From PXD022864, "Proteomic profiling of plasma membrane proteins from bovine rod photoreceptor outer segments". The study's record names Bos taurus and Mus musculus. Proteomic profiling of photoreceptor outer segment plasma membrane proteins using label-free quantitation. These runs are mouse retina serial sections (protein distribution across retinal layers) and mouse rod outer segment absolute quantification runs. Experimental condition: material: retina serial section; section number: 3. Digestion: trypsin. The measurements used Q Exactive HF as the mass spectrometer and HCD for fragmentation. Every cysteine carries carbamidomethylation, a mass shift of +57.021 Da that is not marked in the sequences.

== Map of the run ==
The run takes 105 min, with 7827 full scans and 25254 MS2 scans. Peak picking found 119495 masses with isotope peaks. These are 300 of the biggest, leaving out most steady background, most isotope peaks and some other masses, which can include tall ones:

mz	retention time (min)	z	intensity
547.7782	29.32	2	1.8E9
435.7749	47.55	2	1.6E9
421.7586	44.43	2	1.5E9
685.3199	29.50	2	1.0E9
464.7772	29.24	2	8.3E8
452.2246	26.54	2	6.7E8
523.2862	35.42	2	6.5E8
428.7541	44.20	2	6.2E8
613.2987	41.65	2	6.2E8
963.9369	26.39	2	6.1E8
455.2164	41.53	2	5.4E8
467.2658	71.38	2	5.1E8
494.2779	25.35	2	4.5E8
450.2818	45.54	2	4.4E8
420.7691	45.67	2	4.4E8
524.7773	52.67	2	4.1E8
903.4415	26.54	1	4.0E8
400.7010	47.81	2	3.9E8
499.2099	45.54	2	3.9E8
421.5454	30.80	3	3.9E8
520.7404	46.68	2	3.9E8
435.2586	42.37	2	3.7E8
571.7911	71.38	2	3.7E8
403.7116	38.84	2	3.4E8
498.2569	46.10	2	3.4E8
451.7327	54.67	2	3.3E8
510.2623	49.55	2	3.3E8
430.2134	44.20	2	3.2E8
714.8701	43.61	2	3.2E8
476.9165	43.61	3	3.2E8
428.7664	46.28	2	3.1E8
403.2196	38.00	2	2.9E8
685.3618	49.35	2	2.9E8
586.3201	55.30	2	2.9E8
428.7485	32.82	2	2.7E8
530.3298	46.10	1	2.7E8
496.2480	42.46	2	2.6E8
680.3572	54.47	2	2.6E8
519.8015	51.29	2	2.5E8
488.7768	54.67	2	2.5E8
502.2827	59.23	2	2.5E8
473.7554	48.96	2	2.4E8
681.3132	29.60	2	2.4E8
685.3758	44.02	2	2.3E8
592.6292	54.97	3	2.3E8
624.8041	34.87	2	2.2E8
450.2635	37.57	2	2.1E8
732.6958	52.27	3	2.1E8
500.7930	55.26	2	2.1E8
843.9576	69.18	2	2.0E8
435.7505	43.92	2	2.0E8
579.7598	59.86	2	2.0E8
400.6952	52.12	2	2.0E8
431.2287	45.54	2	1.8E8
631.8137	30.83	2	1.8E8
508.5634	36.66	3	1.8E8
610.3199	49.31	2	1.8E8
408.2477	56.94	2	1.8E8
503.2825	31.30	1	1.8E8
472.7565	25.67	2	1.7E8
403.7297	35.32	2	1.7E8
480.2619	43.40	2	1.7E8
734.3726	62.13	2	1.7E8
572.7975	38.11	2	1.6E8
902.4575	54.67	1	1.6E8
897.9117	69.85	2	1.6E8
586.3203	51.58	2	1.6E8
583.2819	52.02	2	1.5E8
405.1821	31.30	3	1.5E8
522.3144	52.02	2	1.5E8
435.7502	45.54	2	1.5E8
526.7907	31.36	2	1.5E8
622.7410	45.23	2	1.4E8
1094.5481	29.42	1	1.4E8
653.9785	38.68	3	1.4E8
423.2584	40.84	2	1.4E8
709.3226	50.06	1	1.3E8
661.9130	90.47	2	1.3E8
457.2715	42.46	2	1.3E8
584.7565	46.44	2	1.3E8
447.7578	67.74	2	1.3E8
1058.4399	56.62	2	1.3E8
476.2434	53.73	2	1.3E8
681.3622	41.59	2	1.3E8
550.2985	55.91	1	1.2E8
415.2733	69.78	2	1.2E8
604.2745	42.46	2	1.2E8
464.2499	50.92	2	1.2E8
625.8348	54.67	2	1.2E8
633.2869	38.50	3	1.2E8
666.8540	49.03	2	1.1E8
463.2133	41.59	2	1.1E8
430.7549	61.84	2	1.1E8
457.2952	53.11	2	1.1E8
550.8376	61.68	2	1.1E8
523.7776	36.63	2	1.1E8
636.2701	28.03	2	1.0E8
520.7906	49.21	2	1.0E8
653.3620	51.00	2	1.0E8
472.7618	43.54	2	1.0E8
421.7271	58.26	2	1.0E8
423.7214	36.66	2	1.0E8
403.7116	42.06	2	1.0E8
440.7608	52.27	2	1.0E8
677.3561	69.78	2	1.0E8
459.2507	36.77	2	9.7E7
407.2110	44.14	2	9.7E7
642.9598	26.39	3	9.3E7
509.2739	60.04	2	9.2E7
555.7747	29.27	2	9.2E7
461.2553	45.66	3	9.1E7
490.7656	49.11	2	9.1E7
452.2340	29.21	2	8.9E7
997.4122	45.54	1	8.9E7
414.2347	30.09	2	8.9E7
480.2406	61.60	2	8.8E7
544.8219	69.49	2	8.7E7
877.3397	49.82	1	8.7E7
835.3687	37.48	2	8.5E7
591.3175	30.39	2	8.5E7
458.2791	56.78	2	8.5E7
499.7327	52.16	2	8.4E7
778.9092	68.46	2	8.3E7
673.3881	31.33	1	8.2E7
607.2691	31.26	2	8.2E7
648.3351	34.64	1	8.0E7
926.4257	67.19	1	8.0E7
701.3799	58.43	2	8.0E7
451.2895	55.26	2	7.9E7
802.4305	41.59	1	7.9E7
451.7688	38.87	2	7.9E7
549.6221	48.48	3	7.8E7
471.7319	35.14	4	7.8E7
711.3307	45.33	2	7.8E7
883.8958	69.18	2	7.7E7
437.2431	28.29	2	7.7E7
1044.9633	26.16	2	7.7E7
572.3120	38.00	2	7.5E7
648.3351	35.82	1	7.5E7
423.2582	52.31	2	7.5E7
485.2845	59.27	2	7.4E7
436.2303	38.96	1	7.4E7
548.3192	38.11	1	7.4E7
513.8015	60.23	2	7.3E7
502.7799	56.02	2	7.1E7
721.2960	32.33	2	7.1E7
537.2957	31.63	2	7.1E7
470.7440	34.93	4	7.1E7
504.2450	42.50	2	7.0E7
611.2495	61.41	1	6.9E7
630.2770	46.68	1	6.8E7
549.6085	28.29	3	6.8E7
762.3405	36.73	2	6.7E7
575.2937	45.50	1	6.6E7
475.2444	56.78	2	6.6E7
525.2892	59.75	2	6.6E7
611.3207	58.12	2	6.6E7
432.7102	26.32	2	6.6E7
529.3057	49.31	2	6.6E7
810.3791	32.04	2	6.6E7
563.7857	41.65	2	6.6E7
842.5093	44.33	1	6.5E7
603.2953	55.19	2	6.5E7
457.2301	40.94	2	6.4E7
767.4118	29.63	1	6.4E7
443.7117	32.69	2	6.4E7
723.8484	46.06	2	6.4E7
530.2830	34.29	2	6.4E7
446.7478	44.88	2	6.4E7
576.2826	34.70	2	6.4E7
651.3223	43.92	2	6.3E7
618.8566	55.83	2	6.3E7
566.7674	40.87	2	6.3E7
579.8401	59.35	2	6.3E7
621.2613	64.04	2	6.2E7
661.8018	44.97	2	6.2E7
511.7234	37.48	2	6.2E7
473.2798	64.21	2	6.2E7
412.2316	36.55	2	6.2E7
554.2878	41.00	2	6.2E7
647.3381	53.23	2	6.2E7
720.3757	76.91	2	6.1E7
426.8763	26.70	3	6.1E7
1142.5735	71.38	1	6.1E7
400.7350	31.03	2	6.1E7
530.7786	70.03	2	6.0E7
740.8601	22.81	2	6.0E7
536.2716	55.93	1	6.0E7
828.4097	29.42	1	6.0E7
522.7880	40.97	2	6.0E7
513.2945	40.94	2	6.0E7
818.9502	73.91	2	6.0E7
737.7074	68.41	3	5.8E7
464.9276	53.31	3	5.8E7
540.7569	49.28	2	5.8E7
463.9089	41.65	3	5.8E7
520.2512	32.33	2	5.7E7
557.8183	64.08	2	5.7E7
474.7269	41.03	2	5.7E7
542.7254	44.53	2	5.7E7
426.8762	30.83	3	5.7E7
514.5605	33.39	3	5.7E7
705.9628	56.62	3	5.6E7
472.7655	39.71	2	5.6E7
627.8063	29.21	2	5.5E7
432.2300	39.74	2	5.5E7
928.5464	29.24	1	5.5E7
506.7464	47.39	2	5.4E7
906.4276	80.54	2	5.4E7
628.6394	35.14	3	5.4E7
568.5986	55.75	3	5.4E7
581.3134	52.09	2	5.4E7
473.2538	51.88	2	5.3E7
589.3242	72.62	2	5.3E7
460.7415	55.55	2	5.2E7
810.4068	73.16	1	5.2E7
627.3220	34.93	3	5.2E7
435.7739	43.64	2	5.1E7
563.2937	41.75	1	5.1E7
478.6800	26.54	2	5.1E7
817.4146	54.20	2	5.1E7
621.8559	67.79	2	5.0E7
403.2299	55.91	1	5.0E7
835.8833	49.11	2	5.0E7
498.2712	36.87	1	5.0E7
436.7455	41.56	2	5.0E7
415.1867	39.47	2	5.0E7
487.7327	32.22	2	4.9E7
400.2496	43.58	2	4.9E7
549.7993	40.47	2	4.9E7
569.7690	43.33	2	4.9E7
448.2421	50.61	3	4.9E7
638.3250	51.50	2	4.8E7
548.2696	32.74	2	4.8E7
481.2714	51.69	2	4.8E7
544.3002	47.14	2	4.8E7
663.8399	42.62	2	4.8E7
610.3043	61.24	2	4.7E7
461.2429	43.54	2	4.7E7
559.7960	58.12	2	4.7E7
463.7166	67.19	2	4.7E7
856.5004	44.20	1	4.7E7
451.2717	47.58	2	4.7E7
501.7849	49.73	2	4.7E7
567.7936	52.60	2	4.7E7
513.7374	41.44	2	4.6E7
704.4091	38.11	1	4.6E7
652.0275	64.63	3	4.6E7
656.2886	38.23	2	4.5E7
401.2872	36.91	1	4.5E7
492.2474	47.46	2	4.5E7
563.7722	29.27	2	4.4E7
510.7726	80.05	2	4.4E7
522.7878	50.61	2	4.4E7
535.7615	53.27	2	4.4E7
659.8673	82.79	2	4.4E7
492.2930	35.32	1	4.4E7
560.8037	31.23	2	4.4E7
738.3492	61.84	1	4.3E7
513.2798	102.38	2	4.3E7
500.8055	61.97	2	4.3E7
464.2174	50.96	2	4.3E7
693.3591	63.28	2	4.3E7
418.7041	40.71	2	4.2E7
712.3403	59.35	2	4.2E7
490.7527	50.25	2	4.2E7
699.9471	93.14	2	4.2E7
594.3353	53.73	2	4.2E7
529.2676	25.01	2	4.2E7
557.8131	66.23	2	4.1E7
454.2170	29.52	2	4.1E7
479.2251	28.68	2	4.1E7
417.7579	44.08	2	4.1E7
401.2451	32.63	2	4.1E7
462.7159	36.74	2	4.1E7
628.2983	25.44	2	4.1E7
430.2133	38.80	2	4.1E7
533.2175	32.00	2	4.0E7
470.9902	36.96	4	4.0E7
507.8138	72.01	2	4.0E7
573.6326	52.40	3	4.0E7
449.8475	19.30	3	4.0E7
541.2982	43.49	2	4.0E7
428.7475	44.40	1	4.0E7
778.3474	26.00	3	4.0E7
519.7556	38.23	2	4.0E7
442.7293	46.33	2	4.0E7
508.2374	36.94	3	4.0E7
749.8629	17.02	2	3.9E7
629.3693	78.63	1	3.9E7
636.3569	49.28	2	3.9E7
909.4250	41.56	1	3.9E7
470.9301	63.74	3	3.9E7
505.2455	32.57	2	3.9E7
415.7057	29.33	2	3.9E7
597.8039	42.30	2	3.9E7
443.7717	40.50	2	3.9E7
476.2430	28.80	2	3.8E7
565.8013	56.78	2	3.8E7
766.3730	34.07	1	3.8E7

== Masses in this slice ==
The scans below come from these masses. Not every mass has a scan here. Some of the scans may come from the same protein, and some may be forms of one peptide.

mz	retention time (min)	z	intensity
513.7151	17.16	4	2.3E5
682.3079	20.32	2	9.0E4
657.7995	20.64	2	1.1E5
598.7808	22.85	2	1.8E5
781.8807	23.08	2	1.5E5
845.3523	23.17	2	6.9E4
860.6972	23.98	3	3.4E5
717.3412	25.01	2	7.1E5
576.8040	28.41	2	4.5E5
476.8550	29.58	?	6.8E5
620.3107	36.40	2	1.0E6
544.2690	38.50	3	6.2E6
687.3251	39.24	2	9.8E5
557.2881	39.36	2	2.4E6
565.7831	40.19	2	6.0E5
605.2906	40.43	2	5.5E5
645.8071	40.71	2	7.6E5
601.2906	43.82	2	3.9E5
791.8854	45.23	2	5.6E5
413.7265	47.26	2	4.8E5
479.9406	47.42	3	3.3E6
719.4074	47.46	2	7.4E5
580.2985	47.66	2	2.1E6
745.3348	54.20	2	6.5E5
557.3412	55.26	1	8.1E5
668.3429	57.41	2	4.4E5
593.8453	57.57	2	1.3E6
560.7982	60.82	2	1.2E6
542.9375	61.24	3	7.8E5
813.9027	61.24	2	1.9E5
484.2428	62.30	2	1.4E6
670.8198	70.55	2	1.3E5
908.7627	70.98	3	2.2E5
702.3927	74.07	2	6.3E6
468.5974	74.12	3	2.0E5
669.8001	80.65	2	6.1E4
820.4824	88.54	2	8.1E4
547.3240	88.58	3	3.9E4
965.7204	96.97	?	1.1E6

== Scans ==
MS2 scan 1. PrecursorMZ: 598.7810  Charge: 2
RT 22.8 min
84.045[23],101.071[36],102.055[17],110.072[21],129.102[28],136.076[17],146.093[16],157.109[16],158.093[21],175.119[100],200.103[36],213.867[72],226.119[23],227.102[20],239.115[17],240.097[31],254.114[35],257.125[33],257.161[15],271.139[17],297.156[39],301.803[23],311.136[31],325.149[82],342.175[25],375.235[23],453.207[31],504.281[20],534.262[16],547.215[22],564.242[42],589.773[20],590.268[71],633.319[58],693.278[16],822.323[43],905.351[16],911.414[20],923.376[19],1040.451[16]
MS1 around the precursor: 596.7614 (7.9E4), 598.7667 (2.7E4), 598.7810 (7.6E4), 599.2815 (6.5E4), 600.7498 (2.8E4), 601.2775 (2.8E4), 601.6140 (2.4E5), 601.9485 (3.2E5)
Best candidate: REYDEETVR (confidence 99%)
Peak annotations: E-18 immonium (84.045), E immonium (102.055), Y immonium (136.076), y1-18 (157.109), y1-17 (158.093), y1 (175.119), y2-17 (257.161), y3 (375.235), y4 (504.281), b4-17 (547.215), b4 (564.242), parent-18(2+) (589.773), parent-17(2+) (590.268), y5 (633.319), b5 (693.278), b6 (822.323), b7-18 (905.351), y7 (911.414), b7 (923.376), y8 (1040.451)

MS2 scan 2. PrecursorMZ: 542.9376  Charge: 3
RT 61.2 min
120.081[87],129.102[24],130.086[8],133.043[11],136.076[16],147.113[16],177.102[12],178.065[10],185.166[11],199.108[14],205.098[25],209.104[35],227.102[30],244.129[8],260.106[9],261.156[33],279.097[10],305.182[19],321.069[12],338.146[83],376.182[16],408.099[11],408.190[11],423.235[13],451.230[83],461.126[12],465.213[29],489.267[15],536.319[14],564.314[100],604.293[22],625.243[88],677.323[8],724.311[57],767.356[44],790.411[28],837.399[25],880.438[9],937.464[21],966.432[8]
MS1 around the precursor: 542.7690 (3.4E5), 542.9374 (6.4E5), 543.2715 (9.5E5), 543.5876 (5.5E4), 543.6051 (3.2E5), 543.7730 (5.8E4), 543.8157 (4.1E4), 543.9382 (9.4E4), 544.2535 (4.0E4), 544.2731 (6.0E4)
Best candidate: AHEILPELVCCSAK (confidence 99%)
Peak annotations: y1-18 (129.102), y1-17 (130.086), C(cam) immonium (133.043), y1 (147.113), int(PE-28) (199.108), b2 (209.104), int(PE) (227.102), int(VC) (260.106), y3 (305.182), int(CC) (321.069), b3 (338.146), int(CCS) (408.099), a4 (423.235), b4 (451.230), y4 (465.213), a5 (536.319), b5 (564.314), y5 (625.243), y6 (724.311), b7 (790.411), y7 (837.399), y8 (966.432)

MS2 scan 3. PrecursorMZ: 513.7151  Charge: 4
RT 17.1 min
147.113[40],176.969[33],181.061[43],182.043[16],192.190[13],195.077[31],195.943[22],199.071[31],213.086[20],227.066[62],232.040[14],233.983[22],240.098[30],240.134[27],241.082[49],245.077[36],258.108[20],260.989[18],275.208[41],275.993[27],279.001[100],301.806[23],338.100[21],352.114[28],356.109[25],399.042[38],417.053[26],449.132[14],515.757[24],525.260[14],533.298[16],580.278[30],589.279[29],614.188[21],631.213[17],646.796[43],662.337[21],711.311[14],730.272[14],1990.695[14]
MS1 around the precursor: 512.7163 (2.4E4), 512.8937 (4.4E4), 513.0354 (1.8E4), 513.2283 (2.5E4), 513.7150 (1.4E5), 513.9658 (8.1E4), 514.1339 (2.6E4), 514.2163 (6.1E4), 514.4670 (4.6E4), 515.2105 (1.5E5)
Best candidate: EDEQEEDEEEKEEEKK (confidence 99%)
Peak annotations: y1 (147.113), b2-18 (227.066), b2 (245.077), y2 (275.208), b3-18 (356.109), y8-18(2+) (515.757), y4 (533.298), y9-18(2+) (580.278), y9(2+) (589.279), b5-17 (614.188), b5 (631.213), y10(2+) (646.796), y5 (662.337), y11(2+) (711.311)

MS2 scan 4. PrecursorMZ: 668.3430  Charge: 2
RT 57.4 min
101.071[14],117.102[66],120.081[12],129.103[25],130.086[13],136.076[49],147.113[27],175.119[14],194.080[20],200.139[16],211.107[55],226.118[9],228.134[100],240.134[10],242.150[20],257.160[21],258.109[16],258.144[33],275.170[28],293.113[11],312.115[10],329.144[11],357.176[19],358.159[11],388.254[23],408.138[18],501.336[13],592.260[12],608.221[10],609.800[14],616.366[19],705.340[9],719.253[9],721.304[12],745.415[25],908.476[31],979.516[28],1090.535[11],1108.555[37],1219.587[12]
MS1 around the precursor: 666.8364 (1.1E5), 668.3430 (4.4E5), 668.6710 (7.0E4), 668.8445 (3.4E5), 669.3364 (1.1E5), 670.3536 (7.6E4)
Best candidate: VQEAYEDLLQK (confidence 99%)
Peak annotations: Q immonium (101.071), y1-18 (129.103), y1-17 (130.086), Y immonium (136.076), y1 (147.113), a2 (200.139), b2-17 (211.107), b2 (228.134), int(LQ) (242.150), y2-18 (257.160), int(QE) (258.109), y2-17 (258.144), y2 (275.170), int(YE) (293.113), int(QEA) (329.144), b3 (357.176), int(EDL) (358.159), y3 (388.254), int(YED) (408.138), y4 (501.336), y10-18(2+) (609.800), y5 (616.366), y6 (745.415), y7 (908.476), y8 (979.516), y9-18 (1090.535), y9 (1108.555), y10-17 (1219.587)

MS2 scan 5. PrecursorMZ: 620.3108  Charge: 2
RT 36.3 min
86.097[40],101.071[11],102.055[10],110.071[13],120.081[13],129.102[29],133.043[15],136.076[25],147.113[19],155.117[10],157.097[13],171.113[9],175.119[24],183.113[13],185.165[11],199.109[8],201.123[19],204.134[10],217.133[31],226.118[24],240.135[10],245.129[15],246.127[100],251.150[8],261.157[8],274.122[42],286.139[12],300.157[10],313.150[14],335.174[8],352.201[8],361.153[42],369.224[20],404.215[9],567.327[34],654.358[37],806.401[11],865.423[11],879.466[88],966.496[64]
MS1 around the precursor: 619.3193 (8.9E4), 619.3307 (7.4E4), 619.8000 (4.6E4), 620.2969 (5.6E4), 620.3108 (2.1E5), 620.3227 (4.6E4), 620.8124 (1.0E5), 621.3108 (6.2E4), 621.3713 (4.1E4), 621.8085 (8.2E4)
Best candidate: CLSPQSPTPPR (confidence 99%)
Peak annotations: L/I immonium (86.097), Q immonium (101.071), a1 (133.043), int(PT-28) (171.113), y1 (175.119), int(LS-18) (183.113), int(PT) (199.109), int(LS) (201.123), int(PQ) (226.118), a2 (246.127), b2 (274.122), int(SPT) (286.139), int(SPQ) (313.150), y3-17 (352.201), b3 (361.153), y3 (369.224), y5 (567.327), y6 (654.358), y8 (879.466), y9 (966.496)

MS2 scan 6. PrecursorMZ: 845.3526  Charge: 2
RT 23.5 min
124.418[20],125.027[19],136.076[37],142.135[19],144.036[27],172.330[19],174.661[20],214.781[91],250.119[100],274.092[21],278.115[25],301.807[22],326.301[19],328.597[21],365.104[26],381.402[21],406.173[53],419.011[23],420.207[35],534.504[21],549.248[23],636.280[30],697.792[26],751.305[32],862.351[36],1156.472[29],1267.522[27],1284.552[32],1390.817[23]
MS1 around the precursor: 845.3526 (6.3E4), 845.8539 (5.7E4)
Best candidate: NYQQNYQN[Deamidated]SESGEK (confidence 95%)
Peak annotations: Y immonium (136.076), a2 (250.119), b2 (278.115), b3 (406.173), y4 (420.207), y5 (549.248), y6 (636.280), y12-18(2+) (697.792), y7 (751.305), y8-17 (862.351), y10 (1156.472), y11-17 (1267.522), y11 (1284.552)

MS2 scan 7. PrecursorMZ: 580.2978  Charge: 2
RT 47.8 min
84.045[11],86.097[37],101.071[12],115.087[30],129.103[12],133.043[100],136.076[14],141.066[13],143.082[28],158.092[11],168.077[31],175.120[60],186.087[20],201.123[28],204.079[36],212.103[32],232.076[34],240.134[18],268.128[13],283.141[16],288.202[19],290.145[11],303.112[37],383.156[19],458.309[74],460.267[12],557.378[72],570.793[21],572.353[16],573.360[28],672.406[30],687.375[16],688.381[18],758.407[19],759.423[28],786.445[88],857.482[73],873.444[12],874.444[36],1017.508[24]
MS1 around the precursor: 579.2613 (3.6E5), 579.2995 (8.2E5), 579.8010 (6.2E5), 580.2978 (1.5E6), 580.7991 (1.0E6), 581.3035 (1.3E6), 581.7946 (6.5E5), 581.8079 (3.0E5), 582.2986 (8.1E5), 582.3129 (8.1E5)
Best candidate: AACANDVGLLR (confidence 99%)
Peak annotations: L/I immonium (86.097), a2 (115.087), C(cam) immonium (133.043), b2 (143.082), y1-17 (158.092), y1 (175.120), int(AN) (186.087), int(AC-28) (204.079), int(AC) (232.076), y2 (288.202), b3 (303.112), y4 (458.309), y5 (557.378), y6 (672.406), y7 (786.445), y8 (857.482), y9 (1017.508)

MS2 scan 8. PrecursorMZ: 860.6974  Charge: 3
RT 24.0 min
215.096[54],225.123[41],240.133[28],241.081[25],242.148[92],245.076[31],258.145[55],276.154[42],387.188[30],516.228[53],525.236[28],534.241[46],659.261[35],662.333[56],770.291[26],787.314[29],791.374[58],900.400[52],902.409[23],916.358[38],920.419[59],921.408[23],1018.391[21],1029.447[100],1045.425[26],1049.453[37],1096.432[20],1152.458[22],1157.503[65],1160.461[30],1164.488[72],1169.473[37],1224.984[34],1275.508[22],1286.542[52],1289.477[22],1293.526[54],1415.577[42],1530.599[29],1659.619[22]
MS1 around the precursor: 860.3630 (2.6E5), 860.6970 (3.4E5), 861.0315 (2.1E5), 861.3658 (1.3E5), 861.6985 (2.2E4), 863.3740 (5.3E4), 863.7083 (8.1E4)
Best candidate: IQEEREDEQEEDEEEKEEEK picked at isotope +1 (confidence 99%)
Peak annotations: b2-17 (225.123), b2 (242.148), int(ED) (245.076), y2-18 (258.145), y2 (276.154), y3-18 (387.188), y4-18 (516.228), y8(2+) (525.236), y4 (534.241), y5 (662.333), y6 (791.374), b7 (900.400), y7-18 (902.409), y7 (920.419), b8 (1029.447), y8 (1049.453), y17-17(2+) (1096.432), b18(2+) (1152.458), b9 (1157.503), y18-18(2+) (1160.461), y9 (1164.488), y18(2+) (1169.473), y19-17(2+) (1224.984), y10-18 (1275.508), b10 (1286.542), y10 (1293.526), b11 (1415.577), b12 (1530.599)

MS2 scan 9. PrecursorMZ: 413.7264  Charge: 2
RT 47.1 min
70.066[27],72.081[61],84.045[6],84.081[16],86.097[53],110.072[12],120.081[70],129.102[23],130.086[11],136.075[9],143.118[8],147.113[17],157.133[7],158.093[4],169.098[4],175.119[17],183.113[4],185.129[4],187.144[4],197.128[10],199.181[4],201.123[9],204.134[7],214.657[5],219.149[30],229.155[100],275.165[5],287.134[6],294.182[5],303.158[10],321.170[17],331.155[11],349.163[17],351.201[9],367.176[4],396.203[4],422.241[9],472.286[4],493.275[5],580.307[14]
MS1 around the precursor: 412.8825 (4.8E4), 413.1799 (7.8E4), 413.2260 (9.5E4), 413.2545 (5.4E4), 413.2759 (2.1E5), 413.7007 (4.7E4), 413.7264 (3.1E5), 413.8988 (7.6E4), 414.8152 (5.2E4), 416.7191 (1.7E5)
Best candidate: VFSAAGFK (confidence 95%)
Peak annotations: V immonium (72.081), K-17 immonium (84.081), F immonium (120.081), y1-18 (129.102), y1-17 (130.086), y1 (147.113), a2 (219.149), int(SAAG) (287.134), y2 (294.182), y3 (351.201), y4 (422.241), y5 (493.275), y6 (580.307)

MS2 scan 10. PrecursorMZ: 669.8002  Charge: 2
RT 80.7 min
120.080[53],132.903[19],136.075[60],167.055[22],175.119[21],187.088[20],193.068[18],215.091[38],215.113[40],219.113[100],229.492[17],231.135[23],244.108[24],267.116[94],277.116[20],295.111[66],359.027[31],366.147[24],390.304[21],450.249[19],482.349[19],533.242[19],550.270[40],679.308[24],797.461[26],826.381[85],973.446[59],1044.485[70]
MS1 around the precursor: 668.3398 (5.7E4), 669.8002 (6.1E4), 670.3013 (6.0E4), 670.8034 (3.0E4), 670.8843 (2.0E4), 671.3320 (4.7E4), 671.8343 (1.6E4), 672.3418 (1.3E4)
Best candidate: YMAFFEFNNR (confidence 99%)
Peak annotations: F immonium (120.080), Y immonium (136.075), y1 (175.119), int(AF) (219.113), a2 (267.116), int(FE) (277.116), b2 (295.111), b3 (366.147), y4-17 (533.242), y4 (550.270), y5 (679.308), y6 (826.381), y7 (973.446), y8 (1044.485)

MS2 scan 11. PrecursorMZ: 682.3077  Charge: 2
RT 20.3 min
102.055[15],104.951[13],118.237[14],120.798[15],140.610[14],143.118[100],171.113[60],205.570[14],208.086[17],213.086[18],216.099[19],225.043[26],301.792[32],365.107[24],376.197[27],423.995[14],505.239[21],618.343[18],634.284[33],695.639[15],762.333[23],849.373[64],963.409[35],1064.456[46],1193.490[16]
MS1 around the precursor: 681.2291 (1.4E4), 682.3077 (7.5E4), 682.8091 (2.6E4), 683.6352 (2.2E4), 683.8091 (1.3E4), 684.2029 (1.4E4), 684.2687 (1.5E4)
Best candidate: GLETNSQEENSR (confidence 99%)
Peak annotations: E immonium (102.055), a2 (143.118), b2 (171.113), int(TN) (216.099), y3 (376.197), y4 (505.239), y5 (634.284), y6 (762.333), y7 (849.373), y8 (963.409), y9 (1064.456), y10 (1193.490)

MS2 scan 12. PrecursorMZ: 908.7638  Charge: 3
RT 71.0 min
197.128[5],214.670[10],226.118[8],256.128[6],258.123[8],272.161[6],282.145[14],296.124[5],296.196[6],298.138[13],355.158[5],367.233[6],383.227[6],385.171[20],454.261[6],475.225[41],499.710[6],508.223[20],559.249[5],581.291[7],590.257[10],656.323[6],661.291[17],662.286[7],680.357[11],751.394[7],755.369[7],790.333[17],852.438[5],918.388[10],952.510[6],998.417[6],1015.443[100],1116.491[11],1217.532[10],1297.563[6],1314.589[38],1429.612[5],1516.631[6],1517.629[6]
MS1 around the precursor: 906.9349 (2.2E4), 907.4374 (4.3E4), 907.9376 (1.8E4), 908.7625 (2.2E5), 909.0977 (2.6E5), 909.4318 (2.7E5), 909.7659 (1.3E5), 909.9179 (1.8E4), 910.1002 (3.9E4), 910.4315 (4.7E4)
Best candidate: ALSPAESPVVAWSDPTTPQEADGQDR (confidence 99%)
Peak annotations: int(PV) (197.128), int(PQ) (226.118), int(SPA) (256.128), int(AW) (258.123), b3 (272.161), int(PVV) (296.196), int(PAE) (298.138), int(PQE) (355.158), int(PVVA) (367.233), int(SPVV) (383.227), int(SPAE) (385.171), y4 (475.225), y9-17(2+) (499.710), y9(2+) (508.223), int(PAESPV) (581.291), y5 (590.257), b7 (656.323), y6 (661.291), y7 (790.333), b9 (852.438), y8 (918.388), y9-17 (998.417), y9 (1015.443), y10 (1116.491), y11 (1217.532), y12-17 (1297.563), y12 (1314.589), y13 (1429.612), y14 (1516.631), y14 isotope (1517.629)

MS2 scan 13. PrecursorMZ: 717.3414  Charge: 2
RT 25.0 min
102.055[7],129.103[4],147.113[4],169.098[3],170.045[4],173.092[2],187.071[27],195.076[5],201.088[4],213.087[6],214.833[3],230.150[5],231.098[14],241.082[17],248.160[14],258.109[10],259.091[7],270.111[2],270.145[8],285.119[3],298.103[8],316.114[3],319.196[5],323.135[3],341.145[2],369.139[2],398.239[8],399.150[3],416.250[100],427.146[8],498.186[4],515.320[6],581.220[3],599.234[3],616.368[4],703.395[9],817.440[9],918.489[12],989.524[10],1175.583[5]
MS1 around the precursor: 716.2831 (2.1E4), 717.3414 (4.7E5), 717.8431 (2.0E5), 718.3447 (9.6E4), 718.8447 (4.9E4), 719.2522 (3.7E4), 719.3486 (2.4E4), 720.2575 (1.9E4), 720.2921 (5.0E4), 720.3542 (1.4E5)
Best candidate: EEGEATNSTVPATK (confidence 99%)
Peak annotations: a1 (102.055), y1-18 (129.103), y1 (147.113), int(PA) (169.098), int(AT) (173.092), int(EG) (187.071), int(EA) (201.088), y2-18 (230.150), a2 (231.098), b2-18 (241.082), y2 (248.160), int(GEA) (258.109), b2 (259.091), int(PAT) (270.145), b3-18 (298.103), b3 (316.114), y3 (319.196), y4-18 (398.239), y4 (416.250), b4-18 (427.146), b5-18 (498.186), y5 (515.320), b6-18 (599.234), y6 (616.368), y7 (703.395), y8 (817.440), y9 (918.489), y10 (989.524), y12 (1175.583)

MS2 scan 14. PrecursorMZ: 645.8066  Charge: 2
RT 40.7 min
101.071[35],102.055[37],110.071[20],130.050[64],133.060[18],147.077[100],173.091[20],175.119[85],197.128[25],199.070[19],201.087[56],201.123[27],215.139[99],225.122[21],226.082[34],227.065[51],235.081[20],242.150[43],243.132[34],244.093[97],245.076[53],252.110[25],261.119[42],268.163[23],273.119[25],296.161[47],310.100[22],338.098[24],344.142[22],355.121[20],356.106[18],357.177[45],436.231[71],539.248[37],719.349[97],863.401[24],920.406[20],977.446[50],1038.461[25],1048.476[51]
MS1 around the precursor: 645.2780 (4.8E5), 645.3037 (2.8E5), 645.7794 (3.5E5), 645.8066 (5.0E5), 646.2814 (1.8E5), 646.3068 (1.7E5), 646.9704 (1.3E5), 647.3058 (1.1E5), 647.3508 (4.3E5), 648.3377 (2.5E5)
Best candidate: ELAGGGSPADGGFR (confidence 99%)
Peak annotations: a1 (102.055), y1 (175.119), a2 (215.139), b2-18 (225.122), int(LAG) (242.150), b2 (243.132), int(ADG) (244.093), b3-18 (296.161), y4 (436.231), y7 (719.349), y9 (863.401), y11 (977.446), y12 (1048.476)

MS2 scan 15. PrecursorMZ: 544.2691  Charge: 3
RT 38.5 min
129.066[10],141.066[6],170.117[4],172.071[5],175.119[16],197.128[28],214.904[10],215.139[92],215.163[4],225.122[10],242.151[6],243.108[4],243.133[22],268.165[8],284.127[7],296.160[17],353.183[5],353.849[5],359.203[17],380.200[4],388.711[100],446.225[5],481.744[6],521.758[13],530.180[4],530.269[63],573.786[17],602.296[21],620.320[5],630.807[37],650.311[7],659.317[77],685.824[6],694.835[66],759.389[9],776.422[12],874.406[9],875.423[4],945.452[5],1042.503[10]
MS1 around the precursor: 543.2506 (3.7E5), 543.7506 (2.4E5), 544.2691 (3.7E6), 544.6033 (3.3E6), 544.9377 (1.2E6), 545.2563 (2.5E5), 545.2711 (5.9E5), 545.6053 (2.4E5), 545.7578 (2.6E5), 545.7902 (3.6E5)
Against scan 14, this peptide measures about 340.19 Da heavier. Recurring here: scan 14's b2 and y1. Shifted by that mass: scan 14's y4 to 776.422 (y7 here).
Best candidate: ELAGGGSPADGGFRPSR (confidence 99%)
Peak annotations: int(AG) (129.066), int(GGG) (172.071), y1 (175.119), a2 (215.139), b2-18 (225.122), int(LAG) (242.151), int(AGGG) (243.108), b2 (243.133), b3-18 (296.160), b4-18 (353.183), y3 (359.203), y7-17(2+) (380.200), y7(2+) (388.711), y8(2+) (446.225), y9(2+) (481.744), y10-17(2+) (521.758), y10(2+) (530.269), y11(2+) (573.786), y12(2+) (602.296), y13(2+) (630.807), y14-18(2+) (650.311), y14(2+) (659.317), y15-18(2+) (685.824), y15(2+) (694.835), y7-17 (759.389), y7 (776.422), y9-17 (945.452), y10-17 (1042.503)

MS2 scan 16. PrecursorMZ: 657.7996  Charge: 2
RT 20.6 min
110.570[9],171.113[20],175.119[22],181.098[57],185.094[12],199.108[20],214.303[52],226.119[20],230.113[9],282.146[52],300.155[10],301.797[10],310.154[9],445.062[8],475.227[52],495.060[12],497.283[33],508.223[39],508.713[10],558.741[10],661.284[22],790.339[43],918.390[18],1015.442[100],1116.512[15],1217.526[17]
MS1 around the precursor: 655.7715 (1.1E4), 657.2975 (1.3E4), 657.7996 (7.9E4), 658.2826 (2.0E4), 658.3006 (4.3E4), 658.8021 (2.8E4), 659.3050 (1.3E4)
Compared with scan 12, the neutral mass is about 1409.68 Da lighter. Recurring here: that scan's y4, y6, y7, y8, y9, y9(2+), y10 and y11.
Best candidate: PTTPQEADGQDR (confidence 99%)
Peak annotations: a2 (171.113), y1 (175.119), b2-18 (181.098), b2 (199.108), int(PQ) (226.119), b3-18 (282.146), b3 (300.155), y4 (475.227), y9(2+) (508.223), y10(2+) (558.741), y6 (661.284), y7 (790.339), y8 (918.390), y9 (1015.442), y10 (1116.512), y11 (1217.526)

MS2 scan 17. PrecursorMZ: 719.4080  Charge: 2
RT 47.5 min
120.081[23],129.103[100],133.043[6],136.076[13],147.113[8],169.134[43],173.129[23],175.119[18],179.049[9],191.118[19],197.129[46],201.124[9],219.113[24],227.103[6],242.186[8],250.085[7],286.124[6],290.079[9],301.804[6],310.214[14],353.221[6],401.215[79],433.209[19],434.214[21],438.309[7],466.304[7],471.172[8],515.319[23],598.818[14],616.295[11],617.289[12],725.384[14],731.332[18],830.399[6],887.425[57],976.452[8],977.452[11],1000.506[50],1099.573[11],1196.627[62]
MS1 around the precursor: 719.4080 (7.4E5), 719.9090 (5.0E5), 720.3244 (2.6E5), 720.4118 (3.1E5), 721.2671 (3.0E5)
Best candidate: LKPVIGVNTDPER (confidence 99%)
Peak annotations: int(PV-28) (169.134), y1 (175.119), int(PV) (197.129), int(PE) (227.103), b2 (242.186), int(PVI) (310.214), y3 (401.215), b4 (438.309), int(PVIGV) (466.304), y11(2+) (598.818), y5 (617.289), y6 (731.332), y7 (830.399), y8 (887.425), y9 (1000.506), y10 (1099.573), y11 (1196.627)

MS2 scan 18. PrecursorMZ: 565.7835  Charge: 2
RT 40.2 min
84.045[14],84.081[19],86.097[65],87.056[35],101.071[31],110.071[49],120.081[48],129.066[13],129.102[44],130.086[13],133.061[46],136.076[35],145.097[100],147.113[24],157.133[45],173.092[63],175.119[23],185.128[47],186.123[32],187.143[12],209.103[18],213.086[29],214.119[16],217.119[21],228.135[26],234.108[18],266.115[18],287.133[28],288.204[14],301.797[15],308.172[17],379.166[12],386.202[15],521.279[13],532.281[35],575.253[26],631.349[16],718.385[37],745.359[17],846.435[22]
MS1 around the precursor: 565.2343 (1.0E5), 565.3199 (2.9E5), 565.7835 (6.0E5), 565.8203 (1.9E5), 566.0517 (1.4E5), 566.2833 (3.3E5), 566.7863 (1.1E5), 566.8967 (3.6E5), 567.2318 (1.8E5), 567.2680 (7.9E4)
Best candidate: TANVVAHGFTN (confidence 99%)
Peak annotations: N immonium (87.056), H immonium (110.071), F immonium (120.081), y1 (133.061), a2 (145.097), b2 (173.092), y2 (234.108), b3 (287.133), int(VAH) (308.172), b4 (386.202), y5 (575.253), y7 (745.359)

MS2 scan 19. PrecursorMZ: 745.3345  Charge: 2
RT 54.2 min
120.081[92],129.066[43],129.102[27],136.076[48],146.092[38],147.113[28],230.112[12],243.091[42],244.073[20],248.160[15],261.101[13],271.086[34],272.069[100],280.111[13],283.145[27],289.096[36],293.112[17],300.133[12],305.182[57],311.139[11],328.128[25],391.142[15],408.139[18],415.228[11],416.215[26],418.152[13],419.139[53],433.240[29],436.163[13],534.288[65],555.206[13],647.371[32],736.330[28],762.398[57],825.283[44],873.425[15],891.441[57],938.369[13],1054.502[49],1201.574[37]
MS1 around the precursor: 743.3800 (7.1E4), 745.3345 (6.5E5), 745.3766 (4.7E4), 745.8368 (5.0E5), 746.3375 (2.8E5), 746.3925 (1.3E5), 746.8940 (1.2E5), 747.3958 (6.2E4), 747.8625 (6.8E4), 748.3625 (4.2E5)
Best candidate: QCFYEDITQGTK (confidence 99%)
Peak annotations: F immonium (120.081), y1-18 (129.102), Y immonium (136.076), y1 (147.113), int(TQ) (230.112), y2 (248.160), a2 (261.101), b2-18 (271.086), b2-17 (272.069), int(FY-28) (283.145), b2 (289.096), int(YE) (293.112), y3 (305.182), int(FY) (311.139), int(YED) (408.139), y4-18 (415.228), y4-17 (416.215), b3-18 (418.152), b3-17 (419.139), y4 (433.240), b3 (436.163), y5 (534.288), int(FYED) (555.206), y6 (647.371), parent-18(2+) (736.330), y7 (762.398), b6-18 (825.283), y8-18 (873.425), y8 (891.441), b7-18 (938.369), y9 (1054.502), y10 (1201.574)

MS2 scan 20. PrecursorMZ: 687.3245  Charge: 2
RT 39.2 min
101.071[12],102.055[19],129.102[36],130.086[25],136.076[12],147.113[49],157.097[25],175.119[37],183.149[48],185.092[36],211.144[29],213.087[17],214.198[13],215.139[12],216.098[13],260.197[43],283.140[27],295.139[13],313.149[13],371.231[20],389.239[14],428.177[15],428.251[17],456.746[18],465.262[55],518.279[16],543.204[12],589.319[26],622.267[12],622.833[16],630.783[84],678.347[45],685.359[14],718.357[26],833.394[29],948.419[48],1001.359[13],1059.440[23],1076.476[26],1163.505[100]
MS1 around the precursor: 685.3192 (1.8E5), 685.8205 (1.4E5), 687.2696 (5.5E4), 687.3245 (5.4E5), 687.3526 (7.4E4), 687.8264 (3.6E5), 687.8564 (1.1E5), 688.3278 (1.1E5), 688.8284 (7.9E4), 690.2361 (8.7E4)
Best candidate: LPSQDDEAEELK (confidence 99%)
Peak annotations: Q immonium (101.071), E immonium (102.055), y1-18 (129.102), y1-17 (130.086), y1 (147.113), int(PS-28) (157.097), a2 (183.149), int(PS) (185.092), b2 (211.144), int(SQ) (216.098), y2 (260.197), int(PSQ-18) (295.139), int(PSQ) (313.149), y3-18 (371.231), y3 (389.239), int(PSQD) (428.177), y4 (518.279), int(PSQDD) (543.204), y5 (589.319), y11-17(2+) (622.267), y11(2+) (630.783), y6 (718.357), y7 (833.394), y8 (948.419), y9-17 (1059.440), y9 (1076.476), y10 (1163.505)

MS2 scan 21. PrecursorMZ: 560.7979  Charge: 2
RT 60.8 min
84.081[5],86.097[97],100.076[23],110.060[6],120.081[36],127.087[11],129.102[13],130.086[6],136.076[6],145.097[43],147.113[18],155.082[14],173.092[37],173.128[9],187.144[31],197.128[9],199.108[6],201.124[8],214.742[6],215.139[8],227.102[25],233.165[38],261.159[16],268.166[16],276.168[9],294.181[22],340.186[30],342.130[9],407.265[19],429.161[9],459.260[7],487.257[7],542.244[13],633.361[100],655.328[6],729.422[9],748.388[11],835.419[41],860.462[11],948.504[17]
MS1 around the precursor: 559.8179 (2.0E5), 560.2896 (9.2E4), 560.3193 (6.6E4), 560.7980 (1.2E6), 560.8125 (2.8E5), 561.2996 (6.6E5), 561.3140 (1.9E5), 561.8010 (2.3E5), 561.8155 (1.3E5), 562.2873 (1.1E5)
Best candidate: ATLSDPELFK (confidence 99%)
Peak annotations: K-17 immonium (84.081), L/I immonium (86.097), F immonium (120.081), y1-18 (129.102), y1-17 (130.086), a2 (145.097), y1 (147.113), b2-18 (155.082), b2 (173.092), int(LS-28) (173.128), int(TL-28) (187.144), int(TL-18) (197.128), int(PE-28) (199.108), int(LS) (201.124), int(TL) (215.139), int(PE) (227.102), int(LF-28) (233.165), int(LF) (261.159), b3-18 (268.166), y2-18 (276.168), y2 (294.181), int(PEL) (340.186), int(DPE) (342.130), y3 (407.265), int(SDPE) (429.161), int(PELF) (487.257), y5 (633.361), y6 (748.388), y7 (835.419), y8 (948.504)

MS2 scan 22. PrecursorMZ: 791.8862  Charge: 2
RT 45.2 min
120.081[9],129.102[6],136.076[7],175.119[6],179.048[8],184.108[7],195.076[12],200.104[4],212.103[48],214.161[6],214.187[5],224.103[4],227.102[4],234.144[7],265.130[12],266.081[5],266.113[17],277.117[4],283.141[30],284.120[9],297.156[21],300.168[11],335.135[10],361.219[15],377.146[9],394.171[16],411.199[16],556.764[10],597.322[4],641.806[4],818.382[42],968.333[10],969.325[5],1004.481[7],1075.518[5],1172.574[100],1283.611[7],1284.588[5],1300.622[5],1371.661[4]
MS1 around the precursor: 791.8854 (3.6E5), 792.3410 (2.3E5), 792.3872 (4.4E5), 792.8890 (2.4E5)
Best candidate: NPAQPASVPGGMDVSR (confidence 99%)
Peak annotations: y1 (175.119), a2 (184.108), b2-17 (195.076), int(AQ) (200.104), b2 (212.103), b3-18 (265.130), b3-17 (266.113), b3 (283.141), int(PAQ) (297.156), y3 (361.219), b4-17 (394.171), b4 (411.199), y8 (818.382), y10 (1004.481), y11 (1075.518), y12 (1172.574), y13-17 (1283.611), y13 (1300.622), y14 (1371.661)

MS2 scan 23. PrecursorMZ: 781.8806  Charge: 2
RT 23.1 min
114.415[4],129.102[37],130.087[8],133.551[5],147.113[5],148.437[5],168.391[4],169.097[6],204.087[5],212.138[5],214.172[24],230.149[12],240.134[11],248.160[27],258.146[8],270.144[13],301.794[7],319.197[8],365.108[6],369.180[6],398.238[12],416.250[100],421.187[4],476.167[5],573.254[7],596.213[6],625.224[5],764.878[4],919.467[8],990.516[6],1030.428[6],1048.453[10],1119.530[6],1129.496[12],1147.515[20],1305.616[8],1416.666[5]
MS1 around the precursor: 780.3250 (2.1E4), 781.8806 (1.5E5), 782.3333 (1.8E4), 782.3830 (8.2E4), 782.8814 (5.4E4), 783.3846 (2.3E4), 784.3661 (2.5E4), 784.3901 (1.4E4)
Against scan 13, this peptide measures about 129.08 Da heavier. The peaks in common include that scan's y1, y2, y3 and y4.
Best candidate: KEEGEATN[Deamidated]STVPATK (confidence 90%)
Peak annotations: y1-18 (129.102), y1-17 (130.087), y1 (147.113), int(PA) (169.097), a2 (230.149), b2-18 (240.134), y2 (248.160), b2 (258.146), int(PAT) (270.144), y3 (319.197), b3-18 (369.180), y4-18 (398.238), y4 (416.250), b5 (573.254), y9 (919.467), y10 (990.516), b10-18 (1030.428), b10 (1048.453), b11-18 (1129.496), b11 (1147.515), y13 (1305.616), b14 (1416.666)

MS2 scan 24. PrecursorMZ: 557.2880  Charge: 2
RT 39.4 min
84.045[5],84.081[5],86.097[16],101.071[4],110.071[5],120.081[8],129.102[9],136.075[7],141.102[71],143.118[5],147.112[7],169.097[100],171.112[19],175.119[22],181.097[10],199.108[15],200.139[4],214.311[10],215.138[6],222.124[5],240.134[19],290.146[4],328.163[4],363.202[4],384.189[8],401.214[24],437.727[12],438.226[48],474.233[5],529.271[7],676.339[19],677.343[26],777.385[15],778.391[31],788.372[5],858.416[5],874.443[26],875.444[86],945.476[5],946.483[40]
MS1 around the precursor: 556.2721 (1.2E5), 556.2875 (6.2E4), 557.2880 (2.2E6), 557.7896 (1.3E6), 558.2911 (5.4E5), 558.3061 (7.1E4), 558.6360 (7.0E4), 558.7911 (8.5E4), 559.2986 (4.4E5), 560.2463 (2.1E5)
Best candidate: APAPTFQPER (confidence 99%)
Peak annotations: E-18 immonium (84.045), Q immonium (101.071), F immonium (120.081), a2 (141.102), b2 (169.097), int(PT-28) (171.112), y1 (175.119), int(PT-18) (181.097), int(PT) (199.108), b3-18 (222.124), b3 (240.134), y3-17 (384.189), y3 (401.214), y7(2+) (437.727), int(PTFQ) (474.233), y4 (529.271), y5 (676.339), y6 (777.385), y7 (874.443), y8 (945.476)

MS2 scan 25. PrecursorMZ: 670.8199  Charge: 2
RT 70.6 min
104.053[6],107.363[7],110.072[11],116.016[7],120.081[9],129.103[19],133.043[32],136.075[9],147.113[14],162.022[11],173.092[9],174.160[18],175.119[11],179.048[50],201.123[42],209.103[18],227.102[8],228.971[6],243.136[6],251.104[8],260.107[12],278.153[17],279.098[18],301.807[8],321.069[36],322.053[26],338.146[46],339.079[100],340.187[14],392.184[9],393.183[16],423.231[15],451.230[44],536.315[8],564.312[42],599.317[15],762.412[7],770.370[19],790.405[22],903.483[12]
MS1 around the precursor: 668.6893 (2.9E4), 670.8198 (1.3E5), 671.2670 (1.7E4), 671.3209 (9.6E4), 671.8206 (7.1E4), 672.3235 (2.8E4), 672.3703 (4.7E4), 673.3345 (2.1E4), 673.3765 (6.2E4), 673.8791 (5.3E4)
Relative to scan 2, the neutral mass is about 286.17 Da lighter. Shared peaks include scan 2's b2, b3, b4, b5 and b7. Moved by the same mass: that scan's y4 to 179.048 (y1 here), y5 to 339.079 (y2 here).
Best candidate: AHEILPELVCC (confidence 99%)
Peak annotations: H immonium (110.072), C(cam) immonium (133.043), y1 (179.048), b2 (209.103), int(PE) (227.102), int(VC) (260.107), y2-18 (321.069), b3 (338.146), y2 (339.079), int(LPE) (340.187), a4 (423.231), b4 (451.230), a5 (536.315), b5 (564.312), a7 (762.412), b7 (790.405), b8 (903.483)

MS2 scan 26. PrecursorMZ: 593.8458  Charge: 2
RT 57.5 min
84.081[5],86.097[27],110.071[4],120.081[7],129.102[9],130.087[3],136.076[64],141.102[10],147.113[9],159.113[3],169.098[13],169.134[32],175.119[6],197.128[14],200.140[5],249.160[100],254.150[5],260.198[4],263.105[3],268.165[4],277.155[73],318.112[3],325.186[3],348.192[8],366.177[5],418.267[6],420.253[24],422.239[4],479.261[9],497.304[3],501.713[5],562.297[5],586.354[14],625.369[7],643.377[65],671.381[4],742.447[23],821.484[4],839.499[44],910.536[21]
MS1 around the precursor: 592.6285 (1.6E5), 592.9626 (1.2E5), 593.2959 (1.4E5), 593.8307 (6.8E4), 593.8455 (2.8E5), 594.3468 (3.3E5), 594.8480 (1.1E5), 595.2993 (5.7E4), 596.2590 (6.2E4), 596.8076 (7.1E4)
Best candidate: YLAPVGPAGTLK (confidence 99%)
Peak annotations: K-17 immonium (84.081), L/I immonium (86.097), y1-18 (129.102), y1-17 (130.087), Y immonium (136.076), int(AP-28) (141.102), y1 (147.113), int(AP) (169.098), int(PV-28) (169.134), int(PV) (197.128), a2 (249.160), int(PVG) (254.150), y2 (260.198), int(APV) (268.165), b2 (277.155), int(APVG) (325.186), b3 (348.192), y4 (418.267), y9(2+) (420.253), int(PVGPA) (422.239), int(PVGPAG) (479.261), y6 (586.354), y7-18 (625.369), y7 (643.377), y8 (742.447), y9-18 (821.484), y9 (839.499), y10 (910.536)

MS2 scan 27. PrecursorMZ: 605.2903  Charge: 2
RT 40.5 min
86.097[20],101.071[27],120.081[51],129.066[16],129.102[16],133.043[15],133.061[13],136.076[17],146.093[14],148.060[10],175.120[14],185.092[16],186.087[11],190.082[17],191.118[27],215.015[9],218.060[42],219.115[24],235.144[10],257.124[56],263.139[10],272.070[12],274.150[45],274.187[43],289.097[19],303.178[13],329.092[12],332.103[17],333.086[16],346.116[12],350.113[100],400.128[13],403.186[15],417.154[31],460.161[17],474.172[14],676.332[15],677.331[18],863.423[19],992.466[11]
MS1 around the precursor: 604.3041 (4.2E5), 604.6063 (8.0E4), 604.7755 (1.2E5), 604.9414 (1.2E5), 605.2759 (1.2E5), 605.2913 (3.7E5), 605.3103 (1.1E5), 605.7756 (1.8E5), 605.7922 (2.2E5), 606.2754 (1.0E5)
Best candidate: FAESVTEGDVR (confidence 50%)
Peak annotations: F immonium (120.081), y1 (175.120), a2 (191.118), b2 (219.115), y2 (274.187), y6 (676.332)

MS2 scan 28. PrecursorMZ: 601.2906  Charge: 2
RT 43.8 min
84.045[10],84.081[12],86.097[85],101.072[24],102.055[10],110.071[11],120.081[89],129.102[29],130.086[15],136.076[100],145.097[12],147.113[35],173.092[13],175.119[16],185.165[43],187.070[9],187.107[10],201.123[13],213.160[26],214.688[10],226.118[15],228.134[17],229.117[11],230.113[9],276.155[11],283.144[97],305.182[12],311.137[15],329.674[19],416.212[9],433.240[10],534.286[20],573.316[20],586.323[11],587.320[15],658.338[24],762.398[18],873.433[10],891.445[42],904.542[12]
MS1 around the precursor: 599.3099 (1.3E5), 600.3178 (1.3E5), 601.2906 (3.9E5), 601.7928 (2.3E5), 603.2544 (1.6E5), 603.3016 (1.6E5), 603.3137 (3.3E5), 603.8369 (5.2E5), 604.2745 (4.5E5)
Against scan 19, this peptide measures about 288.09 Da lighter. Shared peaks include that scan's y1, y3, y4, y5, y7 and y8.
Best candidate: FYEDITQGTK (confidence 99%)
Peak annotations: E-18 immonium (84.045), K-17 immonium (84.081), L/I immonium (86.097), Q immonium (101.072), E immonium (102.055), F immonium (120.081), y1-18 (129.102), y1-17 (130.086), Y immonium (136.076), y1 (147.113), int(DI-28) (201.123), int(DI) (229.117), int(TQ) (230.113), a2 (283.144), y3 (305.182), b2 (311.137), y4-17 (416.212), y4 (433.240), y5 (534.286), y7 (762.398), y8-18 (873.433), y8 (891.445)

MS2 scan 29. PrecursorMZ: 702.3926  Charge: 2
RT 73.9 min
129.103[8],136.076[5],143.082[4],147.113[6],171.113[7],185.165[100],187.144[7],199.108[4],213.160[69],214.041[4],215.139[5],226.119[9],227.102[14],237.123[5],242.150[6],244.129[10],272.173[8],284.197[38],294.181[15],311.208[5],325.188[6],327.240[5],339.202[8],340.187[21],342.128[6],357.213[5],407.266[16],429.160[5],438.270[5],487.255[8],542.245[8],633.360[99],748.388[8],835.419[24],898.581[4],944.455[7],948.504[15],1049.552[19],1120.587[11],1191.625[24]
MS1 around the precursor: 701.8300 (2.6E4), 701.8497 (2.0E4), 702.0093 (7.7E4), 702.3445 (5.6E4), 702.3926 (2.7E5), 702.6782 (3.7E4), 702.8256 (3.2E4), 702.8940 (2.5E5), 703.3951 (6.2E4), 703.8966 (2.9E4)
Relative to scan 21, this peptide measures about 283.19 Da heavier. The peaks in common include scan 21's y1, y2, y3, y5, y6, y7 and y8.
Best candidate: IVAATLSDPELFK (confidence 99%)
Peak annotations: y1-18 (129.103), int(AA) (143.082), y1 (147.113), int(VA) (171.113), a2 (185.165), int(TL-28) (187.144), int(PE-28) (199.108), b2 (213.160), int(TL) (215.139), int(AAT-18) (226.119), int(PE) (227.102), int(VAA) (242.150), int(AAT) (244.129), b3 (284.197), y2 (294.181), int(PEL) (340.187), int(DPE) (342.128), int(AATL) (357.213), y3 (407.266), int(SDPE) (429.160), b5-18 (438.270), int(PELF) (487.255), y5 (633.360), y6 (748.388), y7 (835.419), y8 (948.504), y9 (1049.552), y10 (1120.587), y11 (1191.625)

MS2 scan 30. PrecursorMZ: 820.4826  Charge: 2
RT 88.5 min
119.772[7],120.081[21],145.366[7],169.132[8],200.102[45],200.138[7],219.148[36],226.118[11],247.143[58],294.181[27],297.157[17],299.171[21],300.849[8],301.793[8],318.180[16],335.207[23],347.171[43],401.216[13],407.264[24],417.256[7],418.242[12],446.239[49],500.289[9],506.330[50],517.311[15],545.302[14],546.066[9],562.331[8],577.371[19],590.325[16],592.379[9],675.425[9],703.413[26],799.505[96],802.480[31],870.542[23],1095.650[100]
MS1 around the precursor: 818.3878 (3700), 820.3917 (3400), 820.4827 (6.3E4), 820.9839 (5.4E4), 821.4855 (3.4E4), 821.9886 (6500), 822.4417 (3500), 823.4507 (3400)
Best candidate: VFAQVPQAPPVLVFK (confidence 98%)
Peak annotations: F immonium (120.081), int(AQ) (200.102), a2 (219.148), int(PQ) (226.118), b2 (247.143), y2 (294.181), int(PQA) (297.157), int(AQV) (299.171), b3 (318.180), int(FAQ) (347.171), int(PPVL) (407.264), a4 (418.242), b4 (446.239), y4 (506.330), a5 (517.311), b5 (545.302), int(PQAPPV) (590.325), y7 (799.505), y8 (870.542), y10 (1095.650)

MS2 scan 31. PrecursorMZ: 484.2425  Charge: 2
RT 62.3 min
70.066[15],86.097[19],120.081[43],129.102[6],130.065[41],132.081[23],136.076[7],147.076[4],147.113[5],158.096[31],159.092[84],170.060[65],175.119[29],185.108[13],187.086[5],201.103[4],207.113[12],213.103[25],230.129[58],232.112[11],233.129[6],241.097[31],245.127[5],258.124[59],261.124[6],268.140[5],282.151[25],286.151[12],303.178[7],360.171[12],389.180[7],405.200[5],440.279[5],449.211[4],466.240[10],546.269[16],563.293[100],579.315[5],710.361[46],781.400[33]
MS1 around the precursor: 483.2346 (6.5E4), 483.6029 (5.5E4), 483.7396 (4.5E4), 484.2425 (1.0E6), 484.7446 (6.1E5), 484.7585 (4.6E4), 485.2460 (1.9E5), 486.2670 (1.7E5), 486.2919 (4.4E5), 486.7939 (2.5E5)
Best candidate: WAFPYQR (confidence 99%)
Peak annotations: P immonium (70.066), F immonium (120.081), Y immonium (136.076), W immonium (159.092), y1 (175.119), a2 (230.129), int(PY-28) (233.129), int(FP) (245.127), b2 (258.124), int(PY) (261.124), y4(2+) (282.151), y2-17 (286.151), y2 (303.178), int(PYQ) (389.180), y3-17 (449.211), y3 (466.240), y4-17 (546.269), y4 (563.293), y5 (710.361), y6 (781.400)

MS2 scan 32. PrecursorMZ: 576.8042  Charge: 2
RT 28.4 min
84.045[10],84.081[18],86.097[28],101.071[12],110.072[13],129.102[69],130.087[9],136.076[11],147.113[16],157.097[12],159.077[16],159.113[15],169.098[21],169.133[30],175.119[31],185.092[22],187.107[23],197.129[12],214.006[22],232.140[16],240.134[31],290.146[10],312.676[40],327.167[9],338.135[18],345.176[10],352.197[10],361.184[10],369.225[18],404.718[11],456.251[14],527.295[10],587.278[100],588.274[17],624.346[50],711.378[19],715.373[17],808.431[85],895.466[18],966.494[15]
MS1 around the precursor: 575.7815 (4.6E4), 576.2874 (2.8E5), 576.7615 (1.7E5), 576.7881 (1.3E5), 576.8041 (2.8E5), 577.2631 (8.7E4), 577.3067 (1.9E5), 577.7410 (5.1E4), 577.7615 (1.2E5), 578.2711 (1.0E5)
Best candidate: VSASPSPSAPPR (confidence 99%)
Peak annotations: int(SP-28) (157.097), int(SA) (159.077), a2 (159.113), b2-18 (169.098), y1 (175.119), int(SP) (185.092), b2 (187.107), b3-18 (240.134), y6(2+) (312.676), b4-18 (327.167), b4 (345.176), y3-17 (352.197), y3 (369.225), y8(2+) (404.718), y5 (527.295), y6 (624.346), y7 (711.378), y8 (808.431), y9 (895.466), y10 (966.494)

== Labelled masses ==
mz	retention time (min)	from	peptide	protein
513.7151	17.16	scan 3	EDEQEEDEEEKEEEKK	Cngb1
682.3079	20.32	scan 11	GLETNSQEENSR	Frmpd1
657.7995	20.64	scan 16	PTTPQEADGQDR	Cngb1
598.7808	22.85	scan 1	REYDEETVR	Nadk2
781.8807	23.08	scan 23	KEEGEATN[Deamidated]STVPATK	Cngb1
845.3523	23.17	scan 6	NYQQNYQN[Deamidated]SESGEK	Ybx1
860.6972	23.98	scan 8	IQEEREDEQEEDEEEKEEEK picked at isotope +1	Cngb1
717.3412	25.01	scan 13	EEGEATNSTVPATK	Cngb1
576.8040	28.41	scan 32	VSASPSPSAPPR	Rpgrip1
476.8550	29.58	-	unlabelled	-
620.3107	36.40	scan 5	CLSPQSPTPPR	Ankrd33b
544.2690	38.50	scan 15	ELAGGGSPADGGFRPSR	Nadk2
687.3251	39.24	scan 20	LPSQDDEAEELK	Cngb1
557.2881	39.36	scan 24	APAPTFQPER	Ankrd33b
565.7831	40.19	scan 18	TANVVAHGFTN	Cngb1
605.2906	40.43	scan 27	FAESVTEGDVR (uncertain)	Dlst, if the peptide is right
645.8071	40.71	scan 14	ELAGGGSPADGGFR	Nadk2
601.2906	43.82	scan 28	FYEDITQGTK	Tmed7
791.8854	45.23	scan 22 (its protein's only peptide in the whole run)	NPAQPASVPGGMDVSR	Qrsl1 (rests on one peptide)
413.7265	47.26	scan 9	VFSAAGFK	Got1
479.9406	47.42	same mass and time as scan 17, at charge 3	LKPVIGVNTDPER	Nadk2
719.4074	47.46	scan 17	LKPVIGVNTDPER	Nadk2
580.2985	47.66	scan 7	AACANDVGLLR	Ankrd33b
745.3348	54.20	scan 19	QCFYEDITQGTK	Tmed7
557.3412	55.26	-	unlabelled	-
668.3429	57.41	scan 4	VQEAYEDLLQK	Rpgrip1
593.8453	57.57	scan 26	YLAPVGPAGTLK	Fscn2
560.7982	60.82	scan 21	ATLSDPELFK	Got1
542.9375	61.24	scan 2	AHEILPELVCCSAK	Cct8
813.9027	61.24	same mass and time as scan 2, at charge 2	AHEILPELVCCSAK	Cct8
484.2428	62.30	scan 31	WAFPYQR	Cngb1
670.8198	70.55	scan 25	AHEILPELVCC	Cct8
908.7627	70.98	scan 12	ALSPAESPVVAWSDPTTPQEADGQDR	Cngb1
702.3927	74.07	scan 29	IVAATLSDPELFK	Got1
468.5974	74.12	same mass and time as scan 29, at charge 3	IVAATLSDPELFK	Got1
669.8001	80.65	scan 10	YMAFFEFNNR	Cngb1
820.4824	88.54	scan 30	VFAQVPQAPPVLVFK	Got1
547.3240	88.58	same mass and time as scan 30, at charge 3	VFAQVPQAPPVLVFK	Got1
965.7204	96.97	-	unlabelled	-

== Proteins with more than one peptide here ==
- Scans 1, 14, 15 and 17: 4 peptides of NAD kinase 2, mitochondrial (Nadk2, Q8C5H8). These scans cover residues 42-58, 130-138 and 163-175 of its 452 residues.
- Scans 2 and 25: 2 peptides of T-complex protein 1 subunit theta (Cct8, P42932). These scans cover residues 139-152 of its 548 residues.
- Scans 3, 8, 10, 12, 13, 16, 18, 20, 23 and 31: 10 peptides of Cyclic nucleotide-gated channel beta-1 (Cngb1, E1AZ71). These scans cover residues 377-397, 524-538, 591-628, 754-760, 845-854 and 1119-1129 of its 1325 residues.
- Scans 4 and 32: 2 peptides of X-linked retinitis pigmentosa GTPase regulator-interacting protein 1 (Rpgrip1, Q9EPQ2). These scans cover residues 104-115 and 261-271 of its 1331 residues.
- Scans 5, 7 and 24: 3 peptides of Ankyrin repeat domain-containing protein 33B (Ankrd33b, Q3U0L2). These scans cover residues 16-26, 88-98 and 423-432 of its 486 residues.
- Scans 9, 21, 29 and 30: 4 peptides of Aspartate aminotransferase, cytoplasmic (Got1, P05201). These scans cover residues 6-20, 147-154 and 306-318 of its 413 residues.
- Scans 19 and 28: 2 peptides of Transmembrane emp24 domain-containing protein 7 (Tmed7, D3YZZ5). These scans cover residues 47-58 of its 224 residues.